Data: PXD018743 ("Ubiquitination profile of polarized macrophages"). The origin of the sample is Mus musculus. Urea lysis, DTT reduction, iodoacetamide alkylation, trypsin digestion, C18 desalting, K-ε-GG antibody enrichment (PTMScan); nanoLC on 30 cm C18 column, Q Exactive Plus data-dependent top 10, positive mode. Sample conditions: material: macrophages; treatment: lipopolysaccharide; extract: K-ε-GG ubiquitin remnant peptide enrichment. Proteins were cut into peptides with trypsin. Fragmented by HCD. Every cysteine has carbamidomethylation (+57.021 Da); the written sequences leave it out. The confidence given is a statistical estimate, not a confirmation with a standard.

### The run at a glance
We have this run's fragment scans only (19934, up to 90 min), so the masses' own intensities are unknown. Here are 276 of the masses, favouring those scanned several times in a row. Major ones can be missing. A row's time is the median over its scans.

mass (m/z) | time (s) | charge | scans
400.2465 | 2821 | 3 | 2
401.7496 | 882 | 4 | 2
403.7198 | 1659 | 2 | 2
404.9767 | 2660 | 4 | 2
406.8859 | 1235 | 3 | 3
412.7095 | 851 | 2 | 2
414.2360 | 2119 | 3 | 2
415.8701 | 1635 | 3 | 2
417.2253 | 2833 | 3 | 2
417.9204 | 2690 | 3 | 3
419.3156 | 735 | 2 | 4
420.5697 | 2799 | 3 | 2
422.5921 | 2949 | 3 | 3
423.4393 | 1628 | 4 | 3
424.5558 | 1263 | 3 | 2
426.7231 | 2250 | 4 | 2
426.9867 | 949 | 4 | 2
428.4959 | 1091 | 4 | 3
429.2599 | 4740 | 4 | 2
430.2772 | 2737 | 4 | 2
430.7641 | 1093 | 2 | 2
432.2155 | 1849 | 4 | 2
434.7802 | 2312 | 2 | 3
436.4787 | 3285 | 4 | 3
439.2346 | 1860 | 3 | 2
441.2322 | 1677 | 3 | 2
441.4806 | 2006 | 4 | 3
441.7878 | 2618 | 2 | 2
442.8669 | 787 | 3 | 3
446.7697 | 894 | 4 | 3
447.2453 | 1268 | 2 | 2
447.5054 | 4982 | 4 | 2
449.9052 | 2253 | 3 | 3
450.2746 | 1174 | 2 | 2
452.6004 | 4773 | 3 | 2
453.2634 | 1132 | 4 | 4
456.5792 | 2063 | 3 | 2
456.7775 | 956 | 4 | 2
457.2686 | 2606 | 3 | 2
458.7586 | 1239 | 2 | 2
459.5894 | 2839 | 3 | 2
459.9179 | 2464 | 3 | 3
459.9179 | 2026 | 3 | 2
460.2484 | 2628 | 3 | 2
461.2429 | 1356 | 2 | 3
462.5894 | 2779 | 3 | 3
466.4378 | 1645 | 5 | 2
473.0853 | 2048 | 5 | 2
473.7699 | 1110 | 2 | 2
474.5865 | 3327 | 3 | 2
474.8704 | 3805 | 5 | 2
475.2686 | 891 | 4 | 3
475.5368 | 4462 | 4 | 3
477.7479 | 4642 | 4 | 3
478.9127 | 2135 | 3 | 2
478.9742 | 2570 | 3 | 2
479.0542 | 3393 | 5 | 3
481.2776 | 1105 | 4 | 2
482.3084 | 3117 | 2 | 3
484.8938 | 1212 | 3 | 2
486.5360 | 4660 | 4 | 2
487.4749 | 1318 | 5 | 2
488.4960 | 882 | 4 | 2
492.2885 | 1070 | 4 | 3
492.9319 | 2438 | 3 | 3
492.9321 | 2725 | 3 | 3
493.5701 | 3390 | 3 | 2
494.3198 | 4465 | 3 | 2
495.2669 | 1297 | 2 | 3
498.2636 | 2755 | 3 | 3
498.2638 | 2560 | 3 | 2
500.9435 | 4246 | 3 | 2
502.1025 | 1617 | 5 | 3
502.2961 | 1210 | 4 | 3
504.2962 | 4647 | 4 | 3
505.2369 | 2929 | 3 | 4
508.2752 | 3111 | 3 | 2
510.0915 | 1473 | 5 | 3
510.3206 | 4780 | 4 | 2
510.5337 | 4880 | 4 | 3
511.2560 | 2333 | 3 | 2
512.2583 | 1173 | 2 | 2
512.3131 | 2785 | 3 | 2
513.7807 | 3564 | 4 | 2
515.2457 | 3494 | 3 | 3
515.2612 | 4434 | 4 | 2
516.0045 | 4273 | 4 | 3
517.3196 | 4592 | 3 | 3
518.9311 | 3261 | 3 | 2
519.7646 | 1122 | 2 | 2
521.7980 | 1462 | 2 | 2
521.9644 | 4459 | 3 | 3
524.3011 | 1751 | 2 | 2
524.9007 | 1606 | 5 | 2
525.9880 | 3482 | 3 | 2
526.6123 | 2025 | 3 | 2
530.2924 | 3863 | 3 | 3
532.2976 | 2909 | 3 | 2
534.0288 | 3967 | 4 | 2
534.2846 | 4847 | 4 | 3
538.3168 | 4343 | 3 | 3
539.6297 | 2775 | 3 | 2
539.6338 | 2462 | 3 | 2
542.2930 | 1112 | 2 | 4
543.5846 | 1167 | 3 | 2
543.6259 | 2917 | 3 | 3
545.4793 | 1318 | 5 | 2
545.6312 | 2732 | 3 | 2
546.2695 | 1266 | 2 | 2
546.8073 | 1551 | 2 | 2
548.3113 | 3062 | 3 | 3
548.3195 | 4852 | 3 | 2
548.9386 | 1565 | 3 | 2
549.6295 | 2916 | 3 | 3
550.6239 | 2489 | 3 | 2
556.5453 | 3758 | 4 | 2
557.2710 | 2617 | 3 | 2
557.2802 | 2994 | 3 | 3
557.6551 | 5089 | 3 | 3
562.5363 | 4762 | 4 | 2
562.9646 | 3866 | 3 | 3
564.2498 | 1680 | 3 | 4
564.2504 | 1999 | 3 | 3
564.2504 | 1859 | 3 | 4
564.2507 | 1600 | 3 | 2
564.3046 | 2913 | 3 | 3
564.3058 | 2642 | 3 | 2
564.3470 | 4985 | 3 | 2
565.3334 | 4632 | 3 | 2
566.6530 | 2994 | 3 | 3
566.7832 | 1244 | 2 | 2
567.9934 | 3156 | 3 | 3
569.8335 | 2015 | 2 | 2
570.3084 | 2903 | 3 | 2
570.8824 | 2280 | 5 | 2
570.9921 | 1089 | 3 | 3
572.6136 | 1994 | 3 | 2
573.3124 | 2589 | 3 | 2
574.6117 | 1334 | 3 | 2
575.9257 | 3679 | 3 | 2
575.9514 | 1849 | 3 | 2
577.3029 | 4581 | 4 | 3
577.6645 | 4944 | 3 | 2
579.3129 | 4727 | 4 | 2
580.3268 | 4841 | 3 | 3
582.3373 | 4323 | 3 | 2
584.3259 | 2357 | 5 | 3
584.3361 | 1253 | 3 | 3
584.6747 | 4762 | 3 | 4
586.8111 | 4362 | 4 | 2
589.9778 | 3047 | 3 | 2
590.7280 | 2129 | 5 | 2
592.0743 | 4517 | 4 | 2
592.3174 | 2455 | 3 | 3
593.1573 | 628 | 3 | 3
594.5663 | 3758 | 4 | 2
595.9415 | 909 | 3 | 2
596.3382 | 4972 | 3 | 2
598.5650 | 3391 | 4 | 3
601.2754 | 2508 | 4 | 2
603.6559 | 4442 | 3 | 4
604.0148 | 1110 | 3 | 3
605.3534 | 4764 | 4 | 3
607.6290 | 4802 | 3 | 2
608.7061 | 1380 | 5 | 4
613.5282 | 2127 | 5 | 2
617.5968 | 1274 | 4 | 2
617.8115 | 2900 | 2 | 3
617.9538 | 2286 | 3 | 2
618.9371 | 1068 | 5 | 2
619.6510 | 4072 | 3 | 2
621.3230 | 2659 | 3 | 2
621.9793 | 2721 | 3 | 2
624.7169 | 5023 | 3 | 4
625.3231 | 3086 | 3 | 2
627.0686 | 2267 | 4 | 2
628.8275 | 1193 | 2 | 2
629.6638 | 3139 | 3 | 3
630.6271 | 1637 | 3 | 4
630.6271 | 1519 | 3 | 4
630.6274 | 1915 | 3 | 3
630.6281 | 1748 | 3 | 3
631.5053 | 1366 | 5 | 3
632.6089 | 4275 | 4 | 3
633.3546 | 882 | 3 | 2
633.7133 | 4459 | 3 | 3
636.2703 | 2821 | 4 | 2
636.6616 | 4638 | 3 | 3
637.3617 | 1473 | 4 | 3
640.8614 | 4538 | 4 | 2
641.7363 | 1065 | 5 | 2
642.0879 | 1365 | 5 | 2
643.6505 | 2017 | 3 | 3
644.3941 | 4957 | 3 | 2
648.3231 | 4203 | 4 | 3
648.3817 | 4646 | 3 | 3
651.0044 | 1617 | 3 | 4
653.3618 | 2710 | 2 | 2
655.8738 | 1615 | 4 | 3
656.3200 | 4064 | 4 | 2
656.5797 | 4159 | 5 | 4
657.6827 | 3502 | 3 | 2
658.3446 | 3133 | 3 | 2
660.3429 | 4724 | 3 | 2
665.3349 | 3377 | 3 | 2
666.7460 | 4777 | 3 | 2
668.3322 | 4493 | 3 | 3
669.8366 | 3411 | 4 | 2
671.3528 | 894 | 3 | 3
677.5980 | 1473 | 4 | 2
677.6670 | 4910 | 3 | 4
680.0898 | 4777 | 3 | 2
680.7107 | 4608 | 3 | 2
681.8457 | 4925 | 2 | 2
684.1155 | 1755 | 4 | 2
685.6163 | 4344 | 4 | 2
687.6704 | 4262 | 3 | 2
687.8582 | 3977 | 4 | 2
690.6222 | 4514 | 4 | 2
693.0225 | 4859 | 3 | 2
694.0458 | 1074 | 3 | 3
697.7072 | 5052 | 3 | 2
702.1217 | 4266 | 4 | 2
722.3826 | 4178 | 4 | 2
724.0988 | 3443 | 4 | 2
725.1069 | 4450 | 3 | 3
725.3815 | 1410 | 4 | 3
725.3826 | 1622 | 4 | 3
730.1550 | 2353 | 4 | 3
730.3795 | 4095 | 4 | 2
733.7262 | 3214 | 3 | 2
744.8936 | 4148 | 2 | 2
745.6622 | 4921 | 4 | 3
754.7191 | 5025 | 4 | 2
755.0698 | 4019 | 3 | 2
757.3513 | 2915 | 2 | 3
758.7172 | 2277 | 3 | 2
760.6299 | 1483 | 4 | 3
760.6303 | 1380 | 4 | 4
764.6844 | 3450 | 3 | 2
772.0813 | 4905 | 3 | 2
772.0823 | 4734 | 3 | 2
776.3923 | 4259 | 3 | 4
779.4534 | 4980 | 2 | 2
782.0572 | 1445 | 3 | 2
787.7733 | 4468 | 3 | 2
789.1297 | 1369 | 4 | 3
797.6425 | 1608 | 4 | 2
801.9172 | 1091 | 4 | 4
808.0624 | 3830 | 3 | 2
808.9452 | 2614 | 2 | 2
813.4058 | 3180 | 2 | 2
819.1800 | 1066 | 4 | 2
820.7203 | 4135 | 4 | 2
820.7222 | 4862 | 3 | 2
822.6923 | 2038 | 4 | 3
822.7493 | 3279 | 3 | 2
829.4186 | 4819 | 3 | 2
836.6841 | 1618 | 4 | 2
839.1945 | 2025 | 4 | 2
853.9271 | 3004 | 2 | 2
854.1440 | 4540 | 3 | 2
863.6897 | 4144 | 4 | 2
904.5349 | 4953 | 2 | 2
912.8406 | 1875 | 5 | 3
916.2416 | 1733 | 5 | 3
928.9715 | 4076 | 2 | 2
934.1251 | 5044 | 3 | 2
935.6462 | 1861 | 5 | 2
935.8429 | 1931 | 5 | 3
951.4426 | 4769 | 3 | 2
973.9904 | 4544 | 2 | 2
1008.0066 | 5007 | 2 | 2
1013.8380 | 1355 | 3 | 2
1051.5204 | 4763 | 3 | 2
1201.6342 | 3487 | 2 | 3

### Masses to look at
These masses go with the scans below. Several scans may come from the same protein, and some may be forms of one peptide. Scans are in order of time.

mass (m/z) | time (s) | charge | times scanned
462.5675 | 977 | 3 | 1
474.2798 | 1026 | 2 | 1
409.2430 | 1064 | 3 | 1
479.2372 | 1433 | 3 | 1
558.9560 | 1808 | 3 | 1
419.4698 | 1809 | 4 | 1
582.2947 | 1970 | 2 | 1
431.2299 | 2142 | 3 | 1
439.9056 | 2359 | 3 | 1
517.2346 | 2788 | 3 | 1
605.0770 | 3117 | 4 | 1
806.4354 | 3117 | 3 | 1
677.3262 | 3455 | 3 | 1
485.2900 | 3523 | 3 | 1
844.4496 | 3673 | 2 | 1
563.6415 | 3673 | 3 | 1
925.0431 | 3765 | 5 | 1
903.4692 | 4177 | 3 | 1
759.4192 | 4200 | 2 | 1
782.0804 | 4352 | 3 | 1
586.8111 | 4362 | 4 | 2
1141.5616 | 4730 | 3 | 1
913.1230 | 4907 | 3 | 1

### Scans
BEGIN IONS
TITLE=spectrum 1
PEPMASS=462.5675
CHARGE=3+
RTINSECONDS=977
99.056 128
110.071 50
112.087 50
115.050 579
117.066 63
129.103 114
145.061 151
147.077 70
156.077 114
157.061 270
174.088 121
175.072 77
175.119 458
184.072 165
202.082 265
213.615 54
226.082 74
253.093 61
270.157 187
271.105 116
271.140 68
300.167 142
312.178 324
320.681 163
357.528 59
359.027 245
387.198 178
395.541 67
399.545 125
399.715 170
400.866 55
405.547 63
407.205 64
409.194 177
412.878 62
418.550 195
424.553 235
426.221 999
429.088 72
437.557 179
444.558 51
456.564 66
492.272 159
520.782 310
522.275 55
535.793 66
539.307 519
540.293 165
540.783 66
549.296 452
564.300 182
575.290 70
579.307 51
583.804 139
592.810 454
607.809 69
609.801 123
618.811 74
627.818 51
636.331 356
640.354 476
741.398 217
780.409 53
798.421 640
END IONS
Proposed peptide: GGSSGK(gg)GTTLNHR (confident)
Source protein: 2'-5'-oligoadenylate synthase-like protein 2 (Oasl2, Q9Z2F2)
Annotated peaks: imm. H = 110.071, imm. R-NH3 = 112.087, b2 = 115.050, internal-GS-CO = 117.066, internal-GS = 145.061, internal-SS-CO = 147.077, internal-SS-H2O = 157.061, a3 = 174.088, internal-SS = 175.072, y1 = 175.119, b3-H2O = 184.072, b3 = 202.082, y3^2 = 213.615, y4^2 = 270.157, b4-H2O = 271.105, internal-GK(gg) = 300.167, y2 = 312.178, y5^2 = 320.681, internal-SGK(gg) = 387.198, y10^3 = 395.541, y7^2 = 399.715, y3-NH3 = 409.194, y11^3 = 424.553, y3 = 426.221, parent-H2O^3 = 456.564, y8^2 = 520.782, y4-NH3 = 522.275, y4 = 539.307, y9-H2O^2 = 540.293, y9-NH3^2 = 540.783, y9^2 = 549.296, y10-H2O^2 = 583.804, y10^2 = 592.810, y11-NH3^2 = 627.818, y11^2 = 636.331, y5 = 640.354, y6 = 741.398, y7-H2O = 780.409, y7 = 798.421

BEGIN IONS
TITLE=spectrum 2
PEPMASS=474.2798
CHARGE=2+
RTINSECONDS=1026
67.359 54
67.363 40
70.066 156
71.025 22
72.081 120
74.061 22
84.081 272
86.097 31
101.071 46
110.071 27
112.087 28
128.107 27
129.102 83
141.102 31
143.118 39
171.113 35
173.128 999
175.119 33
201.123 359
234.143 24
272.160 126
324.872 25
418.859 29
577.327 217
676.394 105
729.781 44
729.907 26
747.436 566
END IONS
Proposed peptide: TVAVTK(gg)SK (fairly confident)
Source protein: Beta-glucuronidase (Gusb, P12265)
Annotated peaks: imm. V = 72.081, a1 = 74.061, imm. K-NH3 = 84.081, y1-H2O = 129.102, internal-VA-CO = 143.118, internal-VA = 171.113, a2 = 173.128, b2 = 201.123, y2 = 234.143, b3 = 272.160, y4 = 577.327, y5 = 676.394, y6 = 747.436

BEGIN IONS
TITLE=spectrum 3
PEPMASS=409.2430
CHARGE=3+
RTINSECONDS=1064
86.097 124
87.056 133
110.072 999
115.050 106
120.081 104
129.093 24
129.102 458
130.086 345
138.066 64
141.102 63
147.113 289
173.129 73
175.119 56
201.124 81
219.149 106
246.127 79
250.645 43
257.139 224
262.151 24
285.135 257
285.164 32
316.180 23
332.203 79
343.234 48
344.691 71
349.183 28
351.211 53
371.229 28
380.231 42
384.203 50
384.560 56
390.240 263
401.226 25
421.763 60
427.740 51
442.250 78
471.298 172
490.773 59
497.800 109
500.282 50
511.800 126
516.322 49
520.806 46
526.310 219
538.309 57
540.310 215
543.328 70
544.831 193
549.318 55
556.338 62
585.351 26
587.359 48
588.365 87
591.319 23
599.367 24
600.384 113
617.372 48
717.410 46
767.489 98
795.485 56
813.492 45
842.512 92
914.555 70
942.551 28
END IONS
Proposed peptide: HFVK(gg)TRPVK (confident)
Source protein: 2'-5'-oligoadenylate synthase-like protein 2 (Oasl2, Q9Z2F2)
Annotated peaks: imm. H = 110.072, imm. F = 120.081, y1-H2O = 129.102, y1-NH3 = 130.086, y1 = 147.113, a2 = 257.139, b2 = 285.135, y3 = 343.234, b3 = 384.203, y6^2 = 421.763, b6^2 = 442.250, y7^2 = 471.298, b7^2 = 490.773, b8^2 = 540.310, y8^2 = 544.831, internal-VK(gg)TR = 599.367, y5 = 600.384, y6 = 842.512

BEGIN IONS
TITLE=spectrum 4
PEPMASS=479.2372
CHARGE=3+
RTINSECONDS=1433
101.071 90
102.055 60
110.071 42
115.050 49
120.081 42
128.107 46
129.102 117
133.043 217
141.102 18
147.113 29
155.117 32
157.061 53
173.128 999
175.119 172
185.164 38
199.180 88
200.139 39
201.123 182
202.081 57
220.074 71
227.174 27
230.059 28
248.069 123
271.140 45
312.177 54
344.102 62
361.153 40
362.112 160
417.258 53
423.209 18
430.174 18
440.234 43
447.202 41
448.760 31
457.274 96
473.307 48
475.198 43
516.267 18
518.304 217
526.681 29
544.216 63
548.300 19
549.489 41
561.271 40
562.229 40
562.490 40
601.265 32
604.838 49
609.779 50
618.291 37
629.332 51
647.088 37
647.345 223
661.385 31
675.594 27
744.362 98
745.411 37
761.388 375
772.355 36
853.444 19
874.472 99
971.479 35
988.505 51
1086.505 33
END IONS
Proposed peptide: TVCSNINETK(gg)R (confident)
Source protein: Phosphatidylinositol 3,4,5-trisphosphate-dependent Rac exchanger 1 protein (Prex1, Q69ZK0)
Annotated peaks: imm. E = 102.055, imm. C(cam) = 133.043, a2 = 173.128, y1 = 175.119, b2 = 201.123, internal-SN = 202.081, internal-CS-CO = 220.074, internal-CS-H2O = 230.059, internal-CS = 248.069, internal-CSN-H2O = 344.102, b3 = 361.153, internal-CSN = 362.112, y2 = 417.258, b4-H2O = 430.174, internal-CSNI = 475.198, y3 = 518.304, b5-H2O = 544.216, b5 = 562.229, y9-NH3^2 = 609.779, y9^2 = 618.291, y4-H2O = 629.332, y4 = 647.345, y5-NH3 = 744.362, y5 = 761.388, y6 = 874.472, y7-NH3 = 971.479, y7 = 988.505

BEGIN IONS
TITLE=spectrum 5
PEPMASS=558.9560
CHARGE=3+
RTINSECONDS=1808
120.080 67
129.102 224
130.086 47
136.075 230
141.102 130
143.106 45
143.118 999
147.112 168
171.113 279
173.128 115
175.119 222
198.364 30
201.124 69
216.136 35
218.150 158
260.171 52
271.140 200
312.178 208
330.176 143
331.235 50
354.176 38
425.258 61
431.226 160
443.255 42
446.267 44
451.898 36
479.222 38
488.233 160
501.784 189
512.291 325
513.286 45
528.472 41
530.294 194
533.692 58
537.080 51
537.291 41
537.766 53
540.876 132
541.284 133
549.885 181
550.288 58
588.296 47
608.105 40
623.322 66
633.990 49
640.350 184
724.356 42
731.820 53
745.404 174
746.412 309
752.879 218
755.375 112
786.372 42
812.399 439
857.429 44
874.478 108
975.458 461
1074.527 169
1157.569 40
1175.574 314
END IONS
Proposed peptide: AVSK(gg)TVYGDQSLHR (confident)
Source protein: OTU domain-containing protein 1 (Otud1, Q9CUB6)
Annotated peaks: imm. Y = 136.075, a2 = 143.118, b2 = 171.113, internal-TV-CO = 173.128, y1 = 175.119, internal-TV = 201.124, y2 = 312.178, internal-SK(gg) = 330.176, y3 = 425.258, internal-SK(gg)T = 431.226, y8-H2O^2 = 479.222, y8^2 = 488.233, y4 = 512.291, internal-VSK(gg)T = 530.294, y9^2 = 537.766, y10^2 = 588.296, y5-NH3 = 623.322, y5 = 640.350, y12^2 = 752.879, y6 = 755.375, y7 = 812.399, y8 = 975.458, y9 = 1074.527, y10-H2O = 1157.569, y10 = 1175.574

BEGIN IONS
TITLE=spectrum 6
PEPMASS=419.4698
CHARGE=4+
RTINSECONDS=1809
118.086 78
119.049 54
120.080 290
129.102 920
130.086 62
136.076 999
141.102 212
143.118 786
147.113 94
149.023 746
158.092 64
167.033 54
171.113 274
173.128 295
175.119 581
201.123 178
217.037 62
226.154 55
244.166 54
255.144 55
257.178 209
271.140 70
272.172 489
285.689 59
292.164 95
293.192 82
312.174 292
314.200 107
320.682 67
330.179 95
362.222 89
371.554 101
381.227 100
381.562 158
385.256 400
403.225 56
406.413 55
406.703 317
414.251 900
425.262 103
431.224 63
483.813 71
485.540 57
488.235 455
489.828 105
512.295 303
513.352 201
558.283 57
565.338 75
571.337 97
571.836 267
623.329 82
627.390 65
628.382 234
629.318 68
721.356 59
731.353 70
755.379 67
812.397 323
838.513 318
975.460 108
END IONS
The same neutral mass as scan 5, at another charge and at about the same time. Shared peaks include scan 5's y1, y2, y3, y4, y6, y7, y8 and y8^2.
Proposed peptide: AVSK(gg)TVYGDQSLHR (confident)
Source protein: OTU domain-containing protein 1 (Otud1, Q9CUB6)
Annotated peaks: imm. Y = 136.076, a2 = 143.118, y1-NH3 = 158.092, b2 = 171.113, y1 = 175.119, b5-H2O^2 = 292.164, y2 = 312.174, y5^2 = 320.682, y7^2 = 406.703, y3 = 425.262, internal-SK(gg)T = 431.224, y8^2 = 488.235, y4 = 512.295, y5-NH3 = 623.329, y6 = 755.379, y7 = 812.397, y8 = 975.460

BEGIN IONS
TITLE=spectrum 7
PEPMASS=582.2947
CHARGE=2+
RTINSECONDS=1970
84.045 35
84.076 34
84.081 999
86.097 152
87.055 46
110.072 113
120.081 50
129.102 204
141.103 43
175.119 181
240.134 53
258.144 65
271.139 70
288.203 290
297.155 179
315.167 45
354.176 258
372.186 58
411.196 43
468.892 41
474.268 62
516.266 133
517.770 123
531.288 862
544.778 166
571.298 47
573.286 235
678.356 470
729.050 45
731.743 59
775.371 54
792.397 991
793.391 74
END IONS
Proposed peptide: EK(gg)NFGGELR (confident)
Source protein: 2'-5'-oligoadenylate synthase-like protein 2 (Oasl2, Q9Z2F2)
Annotated peaks: imm. E-H2O = 84.045, imm. L/I = 86.097, imm. N = 87.055, imm. F = 120.081, y1 = 175.119, y2 = 288.203, b2-H2O = 354.176, b2 = 372.186, y4 = 474.268, y8^2 = 517.770, y5 = 531.288, parent-H2O^2 = 573.286, y6 = 678.356, y7-NH3 = 775.371, y7 = 792.397

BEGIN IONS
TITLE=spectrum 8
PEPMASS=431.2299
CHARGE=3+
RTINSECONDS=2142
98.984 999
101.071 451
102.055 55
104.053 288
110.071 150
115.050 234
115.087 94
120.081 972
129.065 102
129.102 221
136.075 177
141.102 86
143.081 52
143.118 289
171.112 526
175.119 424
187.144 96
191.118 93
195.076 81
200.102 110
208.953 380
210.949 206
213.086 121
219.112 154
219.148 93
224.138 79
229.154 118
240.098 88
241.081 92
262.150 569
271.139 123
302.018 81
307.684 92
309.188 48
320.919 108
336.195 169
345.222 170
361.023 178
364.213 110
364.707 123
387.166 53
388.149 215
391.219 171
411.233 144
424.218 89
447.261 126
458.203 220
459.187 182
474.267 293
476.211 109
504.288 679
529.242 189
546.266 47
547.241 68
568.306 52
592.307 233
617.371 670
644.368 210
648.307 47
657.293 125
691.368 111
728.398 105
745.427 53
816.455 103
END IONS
Proposed peptide: QEFAAQLK(gg)SR (confident)
Source protein: Phosphatidylinositol 3,4,5-trisphosphate-dependent Rac exchanger 1 protein (Prex1, Q69ZK0)
Annotated peaks: a1 = 101.071, imm. E = 102.055, internal-AA-CO = 115.087, imm. F = 120.081, internal-AA = 143.081, y1 = 175.119, internal-FA-CO = 191.118, internal-AQ = 200.102, internal-FA = 219.112, b2-H2O = 240.098, b2-NH3 = 241.081, y2 = 262.150, internal-AAQ = 271.139, y4^2 = 309.188, y5-H2O^2 = 364.213, y5-NH3^2 = 364.707, b3-H2O = 387.166, b3-NH3 = 388.149, b4-H2O = 458.203, b4-NH3 = 459.187, b4 = 476.211, y3 = 504.288, b5-H2O = 529.242, b5 = 547.241, y4 = 617.371, b6-H2O = 657.293, y5-NH3 = 728.398, y5 = 745.427, y6 = 816.455

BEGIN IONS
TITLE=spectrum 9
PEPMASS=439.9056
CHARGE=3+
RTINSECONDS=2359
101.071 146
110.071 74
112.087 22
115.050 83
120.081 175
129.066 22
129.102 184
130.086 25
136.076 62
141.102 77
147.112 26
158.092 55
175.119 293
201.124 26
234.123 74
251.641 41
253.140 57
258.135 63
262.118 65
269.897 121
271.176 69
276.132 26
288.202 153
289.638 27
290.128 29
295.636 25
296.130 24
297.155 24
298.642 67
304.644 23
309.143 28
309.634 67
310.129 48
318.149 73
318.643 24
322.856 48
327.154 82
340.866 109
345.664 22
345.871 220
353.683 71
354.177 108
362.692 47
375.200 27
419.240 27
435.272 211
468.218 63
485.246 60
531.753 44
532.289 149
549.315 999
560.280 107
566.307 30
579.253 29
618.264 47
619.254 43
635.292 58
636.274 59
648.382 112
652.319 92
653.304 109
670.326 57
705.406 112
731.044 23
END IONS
Proposed peptide: QK(gg)NQGVNFLR (confident)
Source protein: Charged multivesicular body protein 1B1 (Chmp1b1, Q99LU0)
Annotated peaks: a1 = 101.071, imm. R-NH3 = 112.087, imm. F = 120.081, y1-NH3 = 158.092, y1 = 175.119, b3-H2O^2 = 234.123, internal-NF = 262.118, y2-NH3 = 271.176, y2 = 288.202, b4-NH3^2 = 298.642, b5-NH3^2 = 327.154, b2-NH3 = 354.177, internal-NFL = 375.200, y3 = 435.272, b3-NH3 = 468.218, b3 = 485.246, y4-NH3 = 532.289, y4 = 549.315, y5 = 648.382, b5-H2O = 652.319, b5-NH3 = 653.304, b5 = 670.326, y6 = 705.406

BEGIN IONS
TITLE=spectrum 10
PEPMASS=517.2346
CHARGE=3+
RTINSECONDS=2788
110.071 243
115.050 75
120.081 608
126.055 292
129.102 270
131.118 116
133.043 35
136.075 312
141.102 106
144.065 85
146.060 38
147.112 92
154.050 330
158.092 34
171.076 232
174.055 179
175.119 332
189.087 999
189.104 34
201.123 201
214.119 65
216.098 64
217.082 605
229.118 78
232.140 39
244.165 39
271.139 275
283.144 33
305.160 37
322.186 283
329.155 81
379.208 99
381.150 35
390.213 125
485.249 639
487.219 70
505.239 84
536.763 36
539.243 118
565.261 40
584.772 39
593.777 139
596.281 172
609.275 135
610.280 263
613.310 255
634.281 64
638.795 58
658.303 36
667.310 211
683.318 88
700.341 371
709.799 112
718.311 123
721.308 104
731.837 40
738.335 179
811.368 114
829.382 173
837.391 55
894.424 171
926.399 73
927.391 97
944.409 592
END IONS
Proposed peptide: SEFK(gg)DESQYFR (confident)
Source protein: Phosphatidylinositol 3,4,5-trisphosphate-dependent Rac exchanger 1 protein (Prex1, Q69ZK0)
Annotated peaks: imm. F = 120.081, imm. Y = 136.075, y1-NH3 = 158.092, y1 = 175.119, a2 = 189.087, internal-SQ = 216.098, b2 = 217.082, y2-NH3 = 305.160, y2 = 322.186, internal-FK(gg) = 390.213, y3 = 485.249, internal-FK(gg)D = 505.239, y8-H2O^2 = 584.772, y8^2 = 593.777, y4-NH3 = 596.281, y4 = 613.310, internal-EFK(gg)D = 634.281, y9-H2O^2 = 658.303, y9^2 = 667.310, y5-NH3 = 683.318, y5 = 700.341, b5 = 721.308, y10^2 = 731.837, y6-H2O = 811.368, y6 = 829.382, y7-H2O = 926.399, y7-NH3 = 927.391, y7 = 944.409

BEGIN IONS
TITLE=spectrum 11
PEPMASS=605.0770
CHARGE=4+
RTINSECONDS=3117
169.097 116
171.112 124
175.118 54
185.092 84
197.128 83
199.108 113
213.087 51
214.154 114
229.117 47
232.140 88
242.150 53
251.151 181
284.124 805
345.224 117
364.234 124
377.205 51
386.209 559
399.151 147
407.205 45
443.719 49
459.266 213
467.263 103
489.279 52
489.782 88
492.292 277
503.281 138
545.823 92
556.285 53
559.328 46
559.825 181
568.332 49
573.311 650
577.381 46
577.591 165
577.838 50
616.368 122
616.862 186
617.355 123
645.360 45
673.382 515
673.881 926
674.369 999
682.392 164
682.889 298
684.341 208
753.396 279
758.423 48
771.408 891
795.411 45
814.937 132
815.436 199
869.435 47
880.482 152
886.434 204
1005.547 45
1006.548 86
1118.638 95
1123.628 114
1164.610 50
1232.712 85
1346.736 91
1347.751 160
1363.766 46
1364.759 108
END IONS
Proposed peptide: QLK(gg)GDRPIILDPADPTNNLGR (confident)
Source protein: 2'-5'-oligoadenylate synthase-like protein 2 (Oasl2, Q9Z2F2)
Annotated peaks: internal-PA = 169.097, internal-LG = 171.112, y1 = 175.118, internal-DP-CO = 185.092, internal-PT = 199.108, internal-DP = 213.087, a2 = 214.154, internal-LD = 229.117, y2 = 232.140, b2 = 242.150, internal-DPA = 284.124, y3 = 345.224, y7-H2O^2 = 377.205, y7^2 = 386.209, internal-DPAD = 399.151, y8^2 = 443.719, y4 = 459.266, b3-NH3 = 467.263, b8-NH3^2 = 503.281, y5-NH3 = 556.285, b9-H2O^2 = 559.328, b9-NH3^2 = 559.825, b9^2 = 568.332, y5 = 573.311, b10-NH3^2 = 616.368, b11-H2O^2 = 673.382, b11-NH3^2 = 673.881, b11^2 = 682.392, y7-H2O = 753.396, y7 = 771.408, b6-NH3 = 795.411, b14-H2O^2 = 814.937, b14-NH3^2 = 815.436, y8 = 886.434, b8-NH3 = 1005.547, b9-NH3 = 1118.638, b11-NH3 = 1346.736, b11 = 1363.766

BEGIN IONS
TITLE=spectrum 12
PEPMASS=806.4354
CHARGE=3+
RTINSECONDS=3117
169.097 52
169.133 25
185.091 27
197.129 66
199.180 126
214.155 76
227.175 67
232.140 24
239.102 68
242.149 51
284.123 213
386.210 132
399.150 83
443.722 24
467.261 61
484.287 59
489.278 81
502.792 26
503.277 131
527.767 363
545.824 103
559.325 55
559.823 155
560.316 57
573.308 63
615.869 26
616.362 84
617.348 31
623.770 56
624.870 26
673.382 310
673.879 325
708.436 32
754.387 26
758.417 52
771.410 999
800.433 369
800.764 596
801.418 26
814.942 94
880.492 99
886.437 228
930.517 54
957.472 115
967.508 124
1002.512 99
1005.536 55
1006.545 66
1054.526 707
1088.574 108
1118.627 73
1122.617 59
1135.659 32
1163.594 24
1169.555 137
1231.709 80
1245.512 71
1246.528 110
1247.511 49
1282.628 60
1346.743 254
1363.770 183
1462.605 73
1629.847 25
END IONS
The same neutral mass as scan 11, at another charge and at about the same time. The peaks in common include scan 11's b2, b11, y2, y5, y7, y7^2, y8 and y8^2.
Proposed peptide: QLK(gg)GDRPIILDPADPTNNLGR (confident)
Source protein: 2'-5'-oligoadenylate synthase-like protein 2 (Oasl2, Q9Z2F2)
Annotated peaks: internal-PA = 169.097, internal-II-CO = 199.180, a2 = 214.155, internal-II = 227.175, y2 = 232.140, b2 = 242.149, internal-DPA = 284.123, y7^2 = 386.210, internal-DPAD = 399.150, y8^2 = 443.722, b3-NH3 = 467.261, b3 = 484.287, b8-NH3^2 = 503.277, y10^2 = 527.767, b9-H2O^2 = 559.325, b9-NH3^2 = 559.823, y5 = 573.308, b10-H2O^2 = 615.869, b10-NH3^2 = 616.362, b10^2 = 624.870, b11-H2O^2 = 673.382, b11-NH3^2 = 673.879, y7-NH3 = 754.387, y7 = 771.410, parent-H2O^3 = 800.433, parent-NH3^3 = 800.764, b14-H2O^2 = 814.942, y8 = 886.437, y9 = 957.472, y18^2 = 967.508, b8-NH3 = 1005.536, b8-NH3+i = 1006.545, y10 = 1054.526, y19^2 = 1088.574, b9-NH3 = 1118.627, b9 = 1135.659, y11 = 1169.555, b10-NH3 = 1231.709, y12 = 1282.628, b11-NH3 = 1346.743, b11 = 1363.770, b14-NH3 = 1629.847

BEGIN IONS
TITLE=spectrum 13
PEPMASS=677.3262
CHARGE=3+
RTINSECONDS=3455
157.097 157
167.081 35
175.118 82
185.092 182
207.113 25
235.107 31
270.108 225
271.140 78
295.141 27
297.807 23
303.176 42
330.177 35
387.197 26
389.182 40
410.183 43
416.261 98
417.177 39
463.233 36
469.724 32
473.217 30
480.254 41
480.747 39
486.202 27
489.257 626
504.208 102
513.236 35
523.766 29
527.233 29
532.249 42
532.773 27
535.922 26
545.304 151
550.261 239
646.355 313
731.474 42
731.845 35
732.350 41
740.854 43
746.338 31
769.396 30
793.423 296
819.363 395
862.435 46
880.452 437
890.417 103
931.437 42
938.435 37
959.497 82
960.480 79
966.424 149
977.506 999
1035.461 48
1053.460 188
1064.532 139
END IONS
Proposed peptide: SK(gg)GYPGDFSPSFTELQR (confident)
Source protein: 2'-5'-oligoadenylate synthase-like protein 2 (Oasl2, Q9Z2F2)
Annotated peaks: internal-SP-CO = 157.097, internal-SP-H2O = 167.081, y1 = 175.118, internal-SP = 185.092, internal-FS-CO = 207.113, internal-FS = 235.107, internal-PGD = 270.108, y2 = 303.176, b2 = 330.177, b3 = 387.197, b7^2 = 410.183, y3 = 416.261, internal-PGDF = 417.177, y8-H2O^2 = 480.254, y8-NH3^2 = 480.747, y8^2 = 489.257, internal-PGDFS = 504.208, y9-H2O^2 = 523.766, b9^2 = 527.233, b4-H2O = 532.249, y9^2 = 532.773, y4 = 545.304, b4 = 550.261, y5 = 646.355, y13-H2O^2 = 731.845, y13-NH3^2 = 732.350, y13^2 = 740.854, y6 = 793.423, b7 = 819.363, y7-H2O = 862.435, y7 = 880.452, a8 = 938.435, y8-H2O = 959.497, y8-NH3 = 960.480, b8 = 966.424, y8 = 977.506, b9-H2O = 1035.461, b9 = 1053.460, y9 = 1064.532

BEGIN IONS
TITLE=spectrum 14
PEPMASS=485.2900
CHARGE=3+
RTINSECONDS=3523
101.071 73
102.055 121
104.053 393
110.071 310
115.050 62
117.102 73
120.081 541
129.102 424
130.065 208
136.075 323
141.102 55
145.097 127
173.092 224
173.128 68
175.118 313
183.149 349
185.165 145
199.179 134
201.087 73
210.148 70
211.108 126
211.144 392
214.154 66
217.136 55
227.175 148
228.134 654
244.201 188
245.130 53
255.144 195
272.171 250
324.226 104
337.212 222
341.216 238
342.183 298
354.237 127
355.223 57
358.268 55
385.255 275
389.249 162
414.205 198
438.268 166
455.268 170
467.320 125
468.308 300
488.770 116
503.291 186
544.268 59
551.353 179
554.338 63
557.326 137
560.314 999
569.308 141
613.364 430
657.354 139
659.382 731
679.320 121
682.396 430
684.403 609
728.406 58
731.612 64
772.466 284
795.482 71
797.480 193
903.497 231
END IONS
Proposed peptide: VQIPIMLVGNK(gg)K (confident)
Source protein: GTP-binding protein Rheb (Rheb, Q921J2)
Annotated peaks: imm. Q = 101.071, imm. M = 104.053, y1-H2O = 129.102, b2-NH3 = 211.108, b2 = 228.134, internal-IPI = 324.226, b3 = 341.216, internal-PIM = 342.183, y2 = 389.249, internal-GNK(gg) = 414.205, b4 = 438.268, internal-IPIM = 455.268, y3 = 503.291, b5 = 551.353, internal-PIMLV = 554.338, y9^2 = 557.326, y4 = 560.314, y5 = 659.382, b6 = 682.396, y6 = 772.466, b7 = 795.482, y7 = 903.497

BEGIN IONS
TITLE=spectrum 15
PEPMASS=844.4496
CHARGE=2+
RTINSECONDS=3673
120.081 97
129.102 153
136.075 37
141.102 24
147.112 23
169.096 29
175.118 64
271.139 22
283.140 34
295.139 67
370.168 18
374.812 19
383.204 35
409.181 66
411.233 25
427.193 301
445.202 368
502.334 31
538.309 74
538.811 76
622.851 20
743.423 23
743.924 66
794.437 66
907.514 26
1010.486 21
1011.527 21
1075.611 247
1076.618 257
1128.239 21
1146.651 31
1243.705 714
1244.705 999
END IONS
Proposed peptide: DSK(gg)PAPAIYETLIR (fairly confident)
Source protein: 2'-5'-oligoadenylate synthase-like protein 2 (Oasl2, Q9Z2F2)
Annotated peaks: imm. Y = 136.075, internal-PA-CO = 141.102, internal-PA = 169.096, y1 = 175.118, internal-K(gg)PA = 411.233, b3-H2O = 427.193, b3 = 445.202, y4 = 502.334, y9^2 = 538.309, y9^2+i = 538.811, y12^2 = 743.423, y6 = 794.437, y7 = 907.514, y9 = 1075.611, y9+i = 1076.618, y10 = 1146.651, y11 = 1243.705, y11+i = 1244.705

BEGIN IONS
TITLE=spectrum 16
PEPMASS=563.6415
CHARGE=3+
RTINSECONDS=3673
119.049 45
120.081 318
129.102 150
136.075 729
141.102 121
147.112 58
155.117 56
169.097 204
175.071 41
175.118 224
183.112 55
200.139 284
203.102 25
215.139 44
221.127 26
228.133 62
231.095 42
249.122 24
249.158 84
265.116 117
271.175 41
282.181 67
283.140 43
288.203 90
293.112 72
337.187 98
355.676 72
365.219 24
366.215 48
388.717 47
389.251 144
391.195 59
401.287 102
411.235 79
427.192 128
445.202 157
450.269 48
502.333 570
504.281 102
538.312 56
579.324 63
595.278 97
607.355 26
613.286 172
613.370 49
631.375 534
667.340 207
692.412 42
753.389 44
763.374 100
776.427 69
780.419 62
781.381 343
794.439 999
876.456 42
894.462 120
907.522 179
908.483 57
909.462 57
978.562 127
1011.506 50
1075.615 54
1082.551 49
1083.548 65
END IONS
Proposed peptide: DSK(gg)PAPAIYETLIR isolated at M+1 (confident)
Source protein: 2'-5'-oligoadenylate synthase-like protein 2 (Oasl2, Q9Z2F2)
Annotated peaks: imm. Y = 136.075, internal-PA-CO = 141.102, internal-PA = 169.097, a2 = 175.071, y1 = 175.118, internal-ET-CO = 203.102, internal-TL = 215.139, internal-ET = 231.095, internal-YE-CO = 265.116, y2-NH3 = 271.175, internal-PAI = 282.181, y2 = 288.203, internal-YE = 293.112, internal-PAPA = 337.187, b6^2 = 355.676, y6-H2O^2 = 388.717, b7^2 = 391.195, y3 = 401.287, internal-K(gg)PA = 411.235, b3-H2O = 427.192, b3 = 445.202, internal-PAPAI = 450.269, y4 = 502.333, y9^2 = 538.312, b5-H2O = 595.278, b5 = 613.286, y5-H2O = 613.370, y5 = 631.375, a7 = 753.389, b7-H2O = 763.374, y6-H2O = 776.427, b7 = 781.381, y6 = 794.439, b8-H2O = 876.456, b8 = 894.462, y7 = 907.522, y8 = 978.562, y9 = 1075.615

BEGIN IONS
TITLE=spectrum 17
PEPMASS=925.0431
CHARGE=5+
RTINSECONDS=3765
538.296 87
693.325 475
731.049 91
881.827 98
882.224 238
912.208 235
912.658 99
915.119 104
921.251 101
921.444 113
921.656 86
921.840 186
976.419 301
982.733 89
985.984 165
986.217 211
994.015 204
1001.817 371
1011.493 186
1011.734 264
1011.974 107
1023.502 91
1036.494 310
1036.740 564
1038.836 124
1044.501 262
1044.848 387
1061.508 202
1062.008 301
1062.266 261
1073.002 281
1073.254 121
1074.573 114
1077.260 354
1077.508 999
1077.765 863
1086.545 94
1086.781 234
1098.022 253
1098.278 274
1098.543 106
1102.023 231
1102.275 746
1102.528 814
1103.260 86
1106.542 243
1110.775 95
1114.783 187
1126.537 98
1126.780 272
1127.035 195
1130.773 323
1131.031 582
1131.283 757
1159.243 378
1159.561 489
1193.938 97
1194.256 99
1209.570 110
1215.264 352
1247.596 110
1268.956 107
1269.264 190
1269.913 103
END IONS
Proposed peptide: no peptide assigned

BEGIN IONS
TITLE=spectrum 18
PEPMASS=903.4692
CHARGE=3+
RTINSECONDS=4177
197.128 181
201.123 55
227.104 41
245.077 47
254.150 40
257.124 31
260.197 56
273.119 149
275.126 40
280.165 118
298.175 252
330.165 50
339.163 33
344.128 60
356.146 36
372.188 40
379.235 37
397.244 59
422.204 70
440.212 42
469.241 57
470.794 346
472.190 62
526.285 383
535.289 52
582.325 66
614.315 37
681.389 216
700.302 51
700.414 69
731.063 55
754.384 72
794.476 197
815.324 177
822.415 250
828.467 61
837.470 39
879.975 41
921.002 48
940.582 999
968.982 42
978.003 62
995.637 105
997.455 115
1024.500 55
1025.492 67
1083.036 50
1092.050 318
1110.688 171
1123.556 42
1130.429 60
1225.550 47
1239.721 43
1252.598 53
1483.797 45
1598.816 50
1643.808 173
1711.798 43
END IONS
Proposed peptide: unassigned

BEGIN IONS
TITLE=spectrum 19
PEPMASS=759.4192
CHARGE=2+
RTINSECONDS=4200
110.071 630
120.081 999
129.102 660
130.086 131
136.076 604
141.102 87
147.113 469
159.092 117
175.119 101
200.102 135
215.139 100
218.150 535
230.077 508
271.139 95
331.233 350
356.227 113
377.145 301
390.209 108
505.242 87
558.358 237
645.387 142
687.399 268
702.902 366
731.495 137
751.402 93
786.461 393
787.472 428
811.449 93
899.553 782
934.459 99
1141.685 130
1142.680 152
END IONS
Proposed peptide: NDFK(gg)LVENILAK (confident)
Source protein: Phosphatidylinositol 3,4,5-trisphosphate-dependent Rac exchanger 1 protein (Prex1, Q69ZK0)
Annotated peaks: imm. F = 120.081, y1-H2O = 129.102, y1-NH3 = 130.086, y1 = 147.113, y2 = 218.150, b2 = 230.077, y3 = 331.233, internal-K(gg)L = 356.227, b3 = 377.145, internal-DFK(gg) = 505.242, y5 = 558.358, y6 = 687.399, y7 = 786.461, y8 = 899.553, y9 = 1141.685, y9+i = 1142.680

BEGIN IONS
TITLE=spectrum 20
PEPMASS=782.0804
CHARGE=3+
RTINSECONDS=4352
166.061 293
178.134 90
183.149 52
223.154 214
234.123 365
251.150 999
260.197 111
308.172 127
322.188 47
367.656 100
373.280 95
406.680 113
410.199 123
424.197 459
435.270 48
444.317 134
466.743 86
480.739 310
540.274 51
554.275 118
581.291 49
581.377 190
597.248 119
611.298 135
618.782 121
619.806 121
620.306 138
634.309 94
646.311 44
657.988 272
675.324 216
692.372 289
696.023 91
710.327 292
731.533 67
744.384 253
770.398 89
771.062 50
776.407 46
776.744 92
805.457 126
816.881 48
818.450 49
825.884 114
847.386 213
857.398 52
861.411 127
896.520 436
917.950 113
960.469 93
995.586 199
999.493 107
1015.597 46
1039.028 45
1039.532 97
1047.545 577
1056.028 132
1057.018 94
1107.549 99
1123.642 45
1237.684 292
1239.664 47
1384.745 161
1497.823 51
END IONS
Proposed peptide: LHGCLEHLFNQVDSIHALLK (confident)
Source protein: Phosphatidylinositol 3,4,5-trisphosphate-dependent Rac exchanger 1 protein (Prex1, Q69ZK0)
Annotated peaks: a2 = 223.154, b2 = 251.150, y2 = 260.197, b3 = 308.172, internal-IHA = 322.188, y3 = 373.280, b7^2 = 424.197, internal-IHAL = 435.270, y4 = 444.317, b8^2 = 480.739, b9^2 = 554.275, b5 = 581.291, y5 = 581.377, b10^2 = 611.298, b11^2 = 675.324, b6 = 710.327, y19^3 = 744.384, parent-NH3^3 = 776.407, parent-NH3^3+i = 776.744, b14-H2O^2 = 816.881, b14^2 = 825.884, b7 = 847.386, y8 = 896.520, b8 = 960.469, y9 = 995.586, y18-NH3^2 = 1039.028, y18-NH3^2+i = 1039.532, y18^2 = 1047.545, b9 = 1107.549, y10 = 1123.642, y11 = 1237.684, y12 = 1384.745, y13 = 1497.823

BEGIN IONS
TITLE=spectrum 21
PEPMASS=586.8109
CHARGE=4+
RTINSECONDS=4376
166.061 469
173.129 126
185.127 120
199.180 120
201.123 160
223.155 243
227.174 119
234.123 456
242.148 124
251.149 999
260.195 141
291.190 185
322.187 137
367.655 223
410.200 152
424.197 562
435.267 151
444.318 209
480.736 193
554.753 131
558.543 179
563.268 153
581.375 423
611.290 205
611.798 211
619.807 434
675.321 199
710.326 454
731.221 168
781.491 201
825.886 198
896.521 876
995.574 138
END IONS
Same neutral mass as scan 20, in a different charge state and at about the same time. Shared peaks include that scan's b10^2, b11^2, b14^2, y2, y4, y5, y8 and y9.
Proposed peptide: LHGCLEHLFNQVDSIHALLK (confident)
Source protein: Phosphatidylinositol 3,4,5-trisphosphate-dependent Rac exchanger 1 protein (Prex1, Q69ZK0)
Annotated peaks: internal-SI-CO = 173.129, internal-AL = 185.127, internal-LL-CO = 199.180, internal-SI = 201.123, a2 = 223.155, internal-LL = 227.174, b2 = 251.149, y2 = 260.195, y5^2 = 291.190, internal-IHA = 322.187, b7^2 = 424.197, internal-IHAL = 435.267, y4 = 444.318, b8^2 = 480.736, b5-H2O = 563.268, y5 = 581.375, b10^2 = 611.290, b10^2+i = 611.798, b11^2 = 675.321, b6 = 710.326, y7 = 781.491, b14^2 = 825.886, y8 = 896.521, y9 = 995.574

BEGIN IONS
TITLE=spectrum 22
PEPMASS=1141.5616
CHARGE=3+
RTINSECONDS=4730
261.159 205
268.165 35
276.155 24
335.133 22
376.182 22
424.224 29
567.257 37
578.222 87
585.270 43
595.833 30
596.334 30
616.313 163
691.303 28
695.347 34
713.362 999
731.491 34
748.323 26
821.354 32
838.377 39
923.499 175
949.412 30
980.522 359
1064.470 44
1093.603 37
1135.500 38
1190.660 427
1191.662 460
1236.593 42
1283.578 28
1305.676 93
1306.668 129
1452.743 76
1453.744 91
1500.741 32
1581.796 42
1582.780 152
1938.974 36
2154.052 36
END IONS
Proposed peptide: FIYGNQDLFATSQNK(gg)EFDPLGPLPPGWEK (confident)
Source protein: E3 ubiquitin-protein ligase Itchy (Itch, Q8C863)
Annotated peaks: b2 = 261.159, internal-PLG = 268.165, y2 = 276.155, internal-YGN = 335.133, b3 = 424.224, internal-PPGWE = 567.257, y11^2 = 595.833, y11^2+i = 596.334, y5 = 616.313, y6-H2O = 695.347, y6 = 713.362, b7-NH3 = 821.354, b7 = 838.377, y8 = 923.499, y9 = 980.522, y10 = 1093.603, y11 = 1190.660, y11+i = 1191.662, y12 = 1305.676, y12+i = 1306.668, y13 = 1452.743, y13+i = 1453.744, y14 = 1581.796

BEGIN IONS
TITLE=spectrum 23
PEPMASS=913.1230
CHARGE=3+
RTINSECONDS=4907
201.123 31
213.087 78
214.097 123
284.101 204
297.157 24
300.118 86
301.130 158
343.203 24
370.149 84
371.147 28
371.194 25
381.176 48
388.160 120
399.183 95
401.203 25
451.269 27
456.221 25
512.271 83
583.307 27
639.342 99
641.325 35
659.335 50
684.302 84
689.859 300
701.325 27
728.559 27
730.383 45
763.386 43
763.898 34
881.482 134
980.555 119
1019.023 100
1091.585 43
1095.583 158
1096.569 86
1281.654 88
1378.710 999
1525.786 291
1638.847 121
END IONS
Proposed peptide: WNSLEAPDSVLFPWDVK(gg)STYIR (confident)
Source protein: Iron-responsive element-binding protein 2 (Ireb2, Q811J3)
Annotated peaks: internal-SL = 201.123, internal-PD = 213.087, b2-NH3 = 284.101, internal-PDS = 300.118, b2 = 301.130, b3-H2O = 370.149, b3 = 388.160, internal-SLEA = 401.203, y3 = 451.269, internal-PDSVL = 512.271, y5 = 639.342, y9^2 = 641.325, internal-PDSVLF = 659.335, b6-NH3 = 684.302, y10^2 = 689.859, b6 = 701.325, y11^2 = 763.386, y6 = 881.482, y7 = 980.555, y16^2 = 1019.023, y8 = 1095.583, y9 = 1281.654, y10 = 1378.710, y11 = 1525.786, y12 = 1638.847

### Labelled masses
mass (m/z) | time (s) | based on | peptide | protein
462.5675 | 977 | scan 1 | GGSSGK(gg)GTTLNHR | Oasl2
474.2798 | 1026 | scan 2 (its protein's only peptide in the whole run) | TVAVTK(gg)SK | Gusb (rests on one peptide)
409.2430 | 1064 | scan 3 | HFVK(gg)TRPVK | Oasl2
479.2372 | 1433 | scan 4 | TVCSNINETK(gg)R | Prex1
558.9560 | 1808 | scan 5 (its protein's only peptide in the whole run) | AVSK(gg)TVYGDQSLHR | Otud1 (rests on one peptide)
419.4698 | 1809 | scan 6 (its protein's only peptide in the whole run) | AVSK(gg)TVYGDQSLHR | Otud1 (rests on one peptide)
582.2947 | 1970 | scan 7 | EK(gg)NFGGELR | Oasl2
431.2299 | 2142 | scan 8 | QEFAAQLK(gg)SR | Prex1
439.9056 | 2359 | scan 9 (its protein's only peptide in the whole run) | QK(gg)NQGVNFLR | Chmp1b1 (rests on one peptide)
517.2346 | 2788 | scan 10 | SEFK(gg)DESQYFR | Prex1
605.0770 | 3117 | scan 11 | QLK(gg)GDRPIILDPADPTNNLGR | Oasl2
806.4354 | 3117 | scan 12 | QLK(gg)GDRPIILDPADPTNNLGR | Oasl2
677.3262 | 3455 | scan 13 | SK(gg)GYPGDFSPSFTELQR | Oasl2
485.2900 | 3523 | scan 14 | VQIPIMLVGNK(gg)K | Rheb
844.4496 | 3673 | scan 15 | DSK(gg)PAPAIYETLIR | Oasl2
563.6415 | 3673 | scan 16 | DSK(gg)PAPAIYETLIR isolated at M+1 | Oasl2
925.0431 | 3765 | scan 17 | unlabelled | -
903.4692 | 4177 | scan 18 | unlabelled | -
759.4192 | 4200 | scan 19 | NDFK(gg)LVENILAK | Prex1
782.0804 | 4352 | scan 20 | LHGCLEHLFNQVDSIHALLK | Prex1
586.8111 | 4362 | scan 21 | LHGCLEHLFNQVDSIHALLK | Prex1
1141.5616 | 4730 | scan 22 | FIYGNQDLFATSQNK(gg)EFDPLGPLPPGWEK | Itch
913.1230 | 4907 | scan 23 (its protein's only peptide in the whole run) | WNSLEAPDSVLFPWDVK(gg)STYIR | Ireb2 (rests on one peptide)

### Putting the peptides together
- Scans 1, 3, 7, 11, 12, 13, 15 and 16: 6 peptides of 2'-5'-oligoadenylate synthase-like protein 2 (Oasl2, Q9Z2F2). These scans cover residues 67-79, 168-207, 298-318 and 387-395 of its 508 residues.
- Scans 4, 8, 10, 19, 20 and 21: 5 peptides of Phosphatidylinositol 3,4,5-trisphosphate-dependent Rac exchanger 1 protein (Prex1, Q69ZK0). These scans cover residues 227-237, 579-589, 608-619, 928-937 and 1209-1228 of its 1650 residues.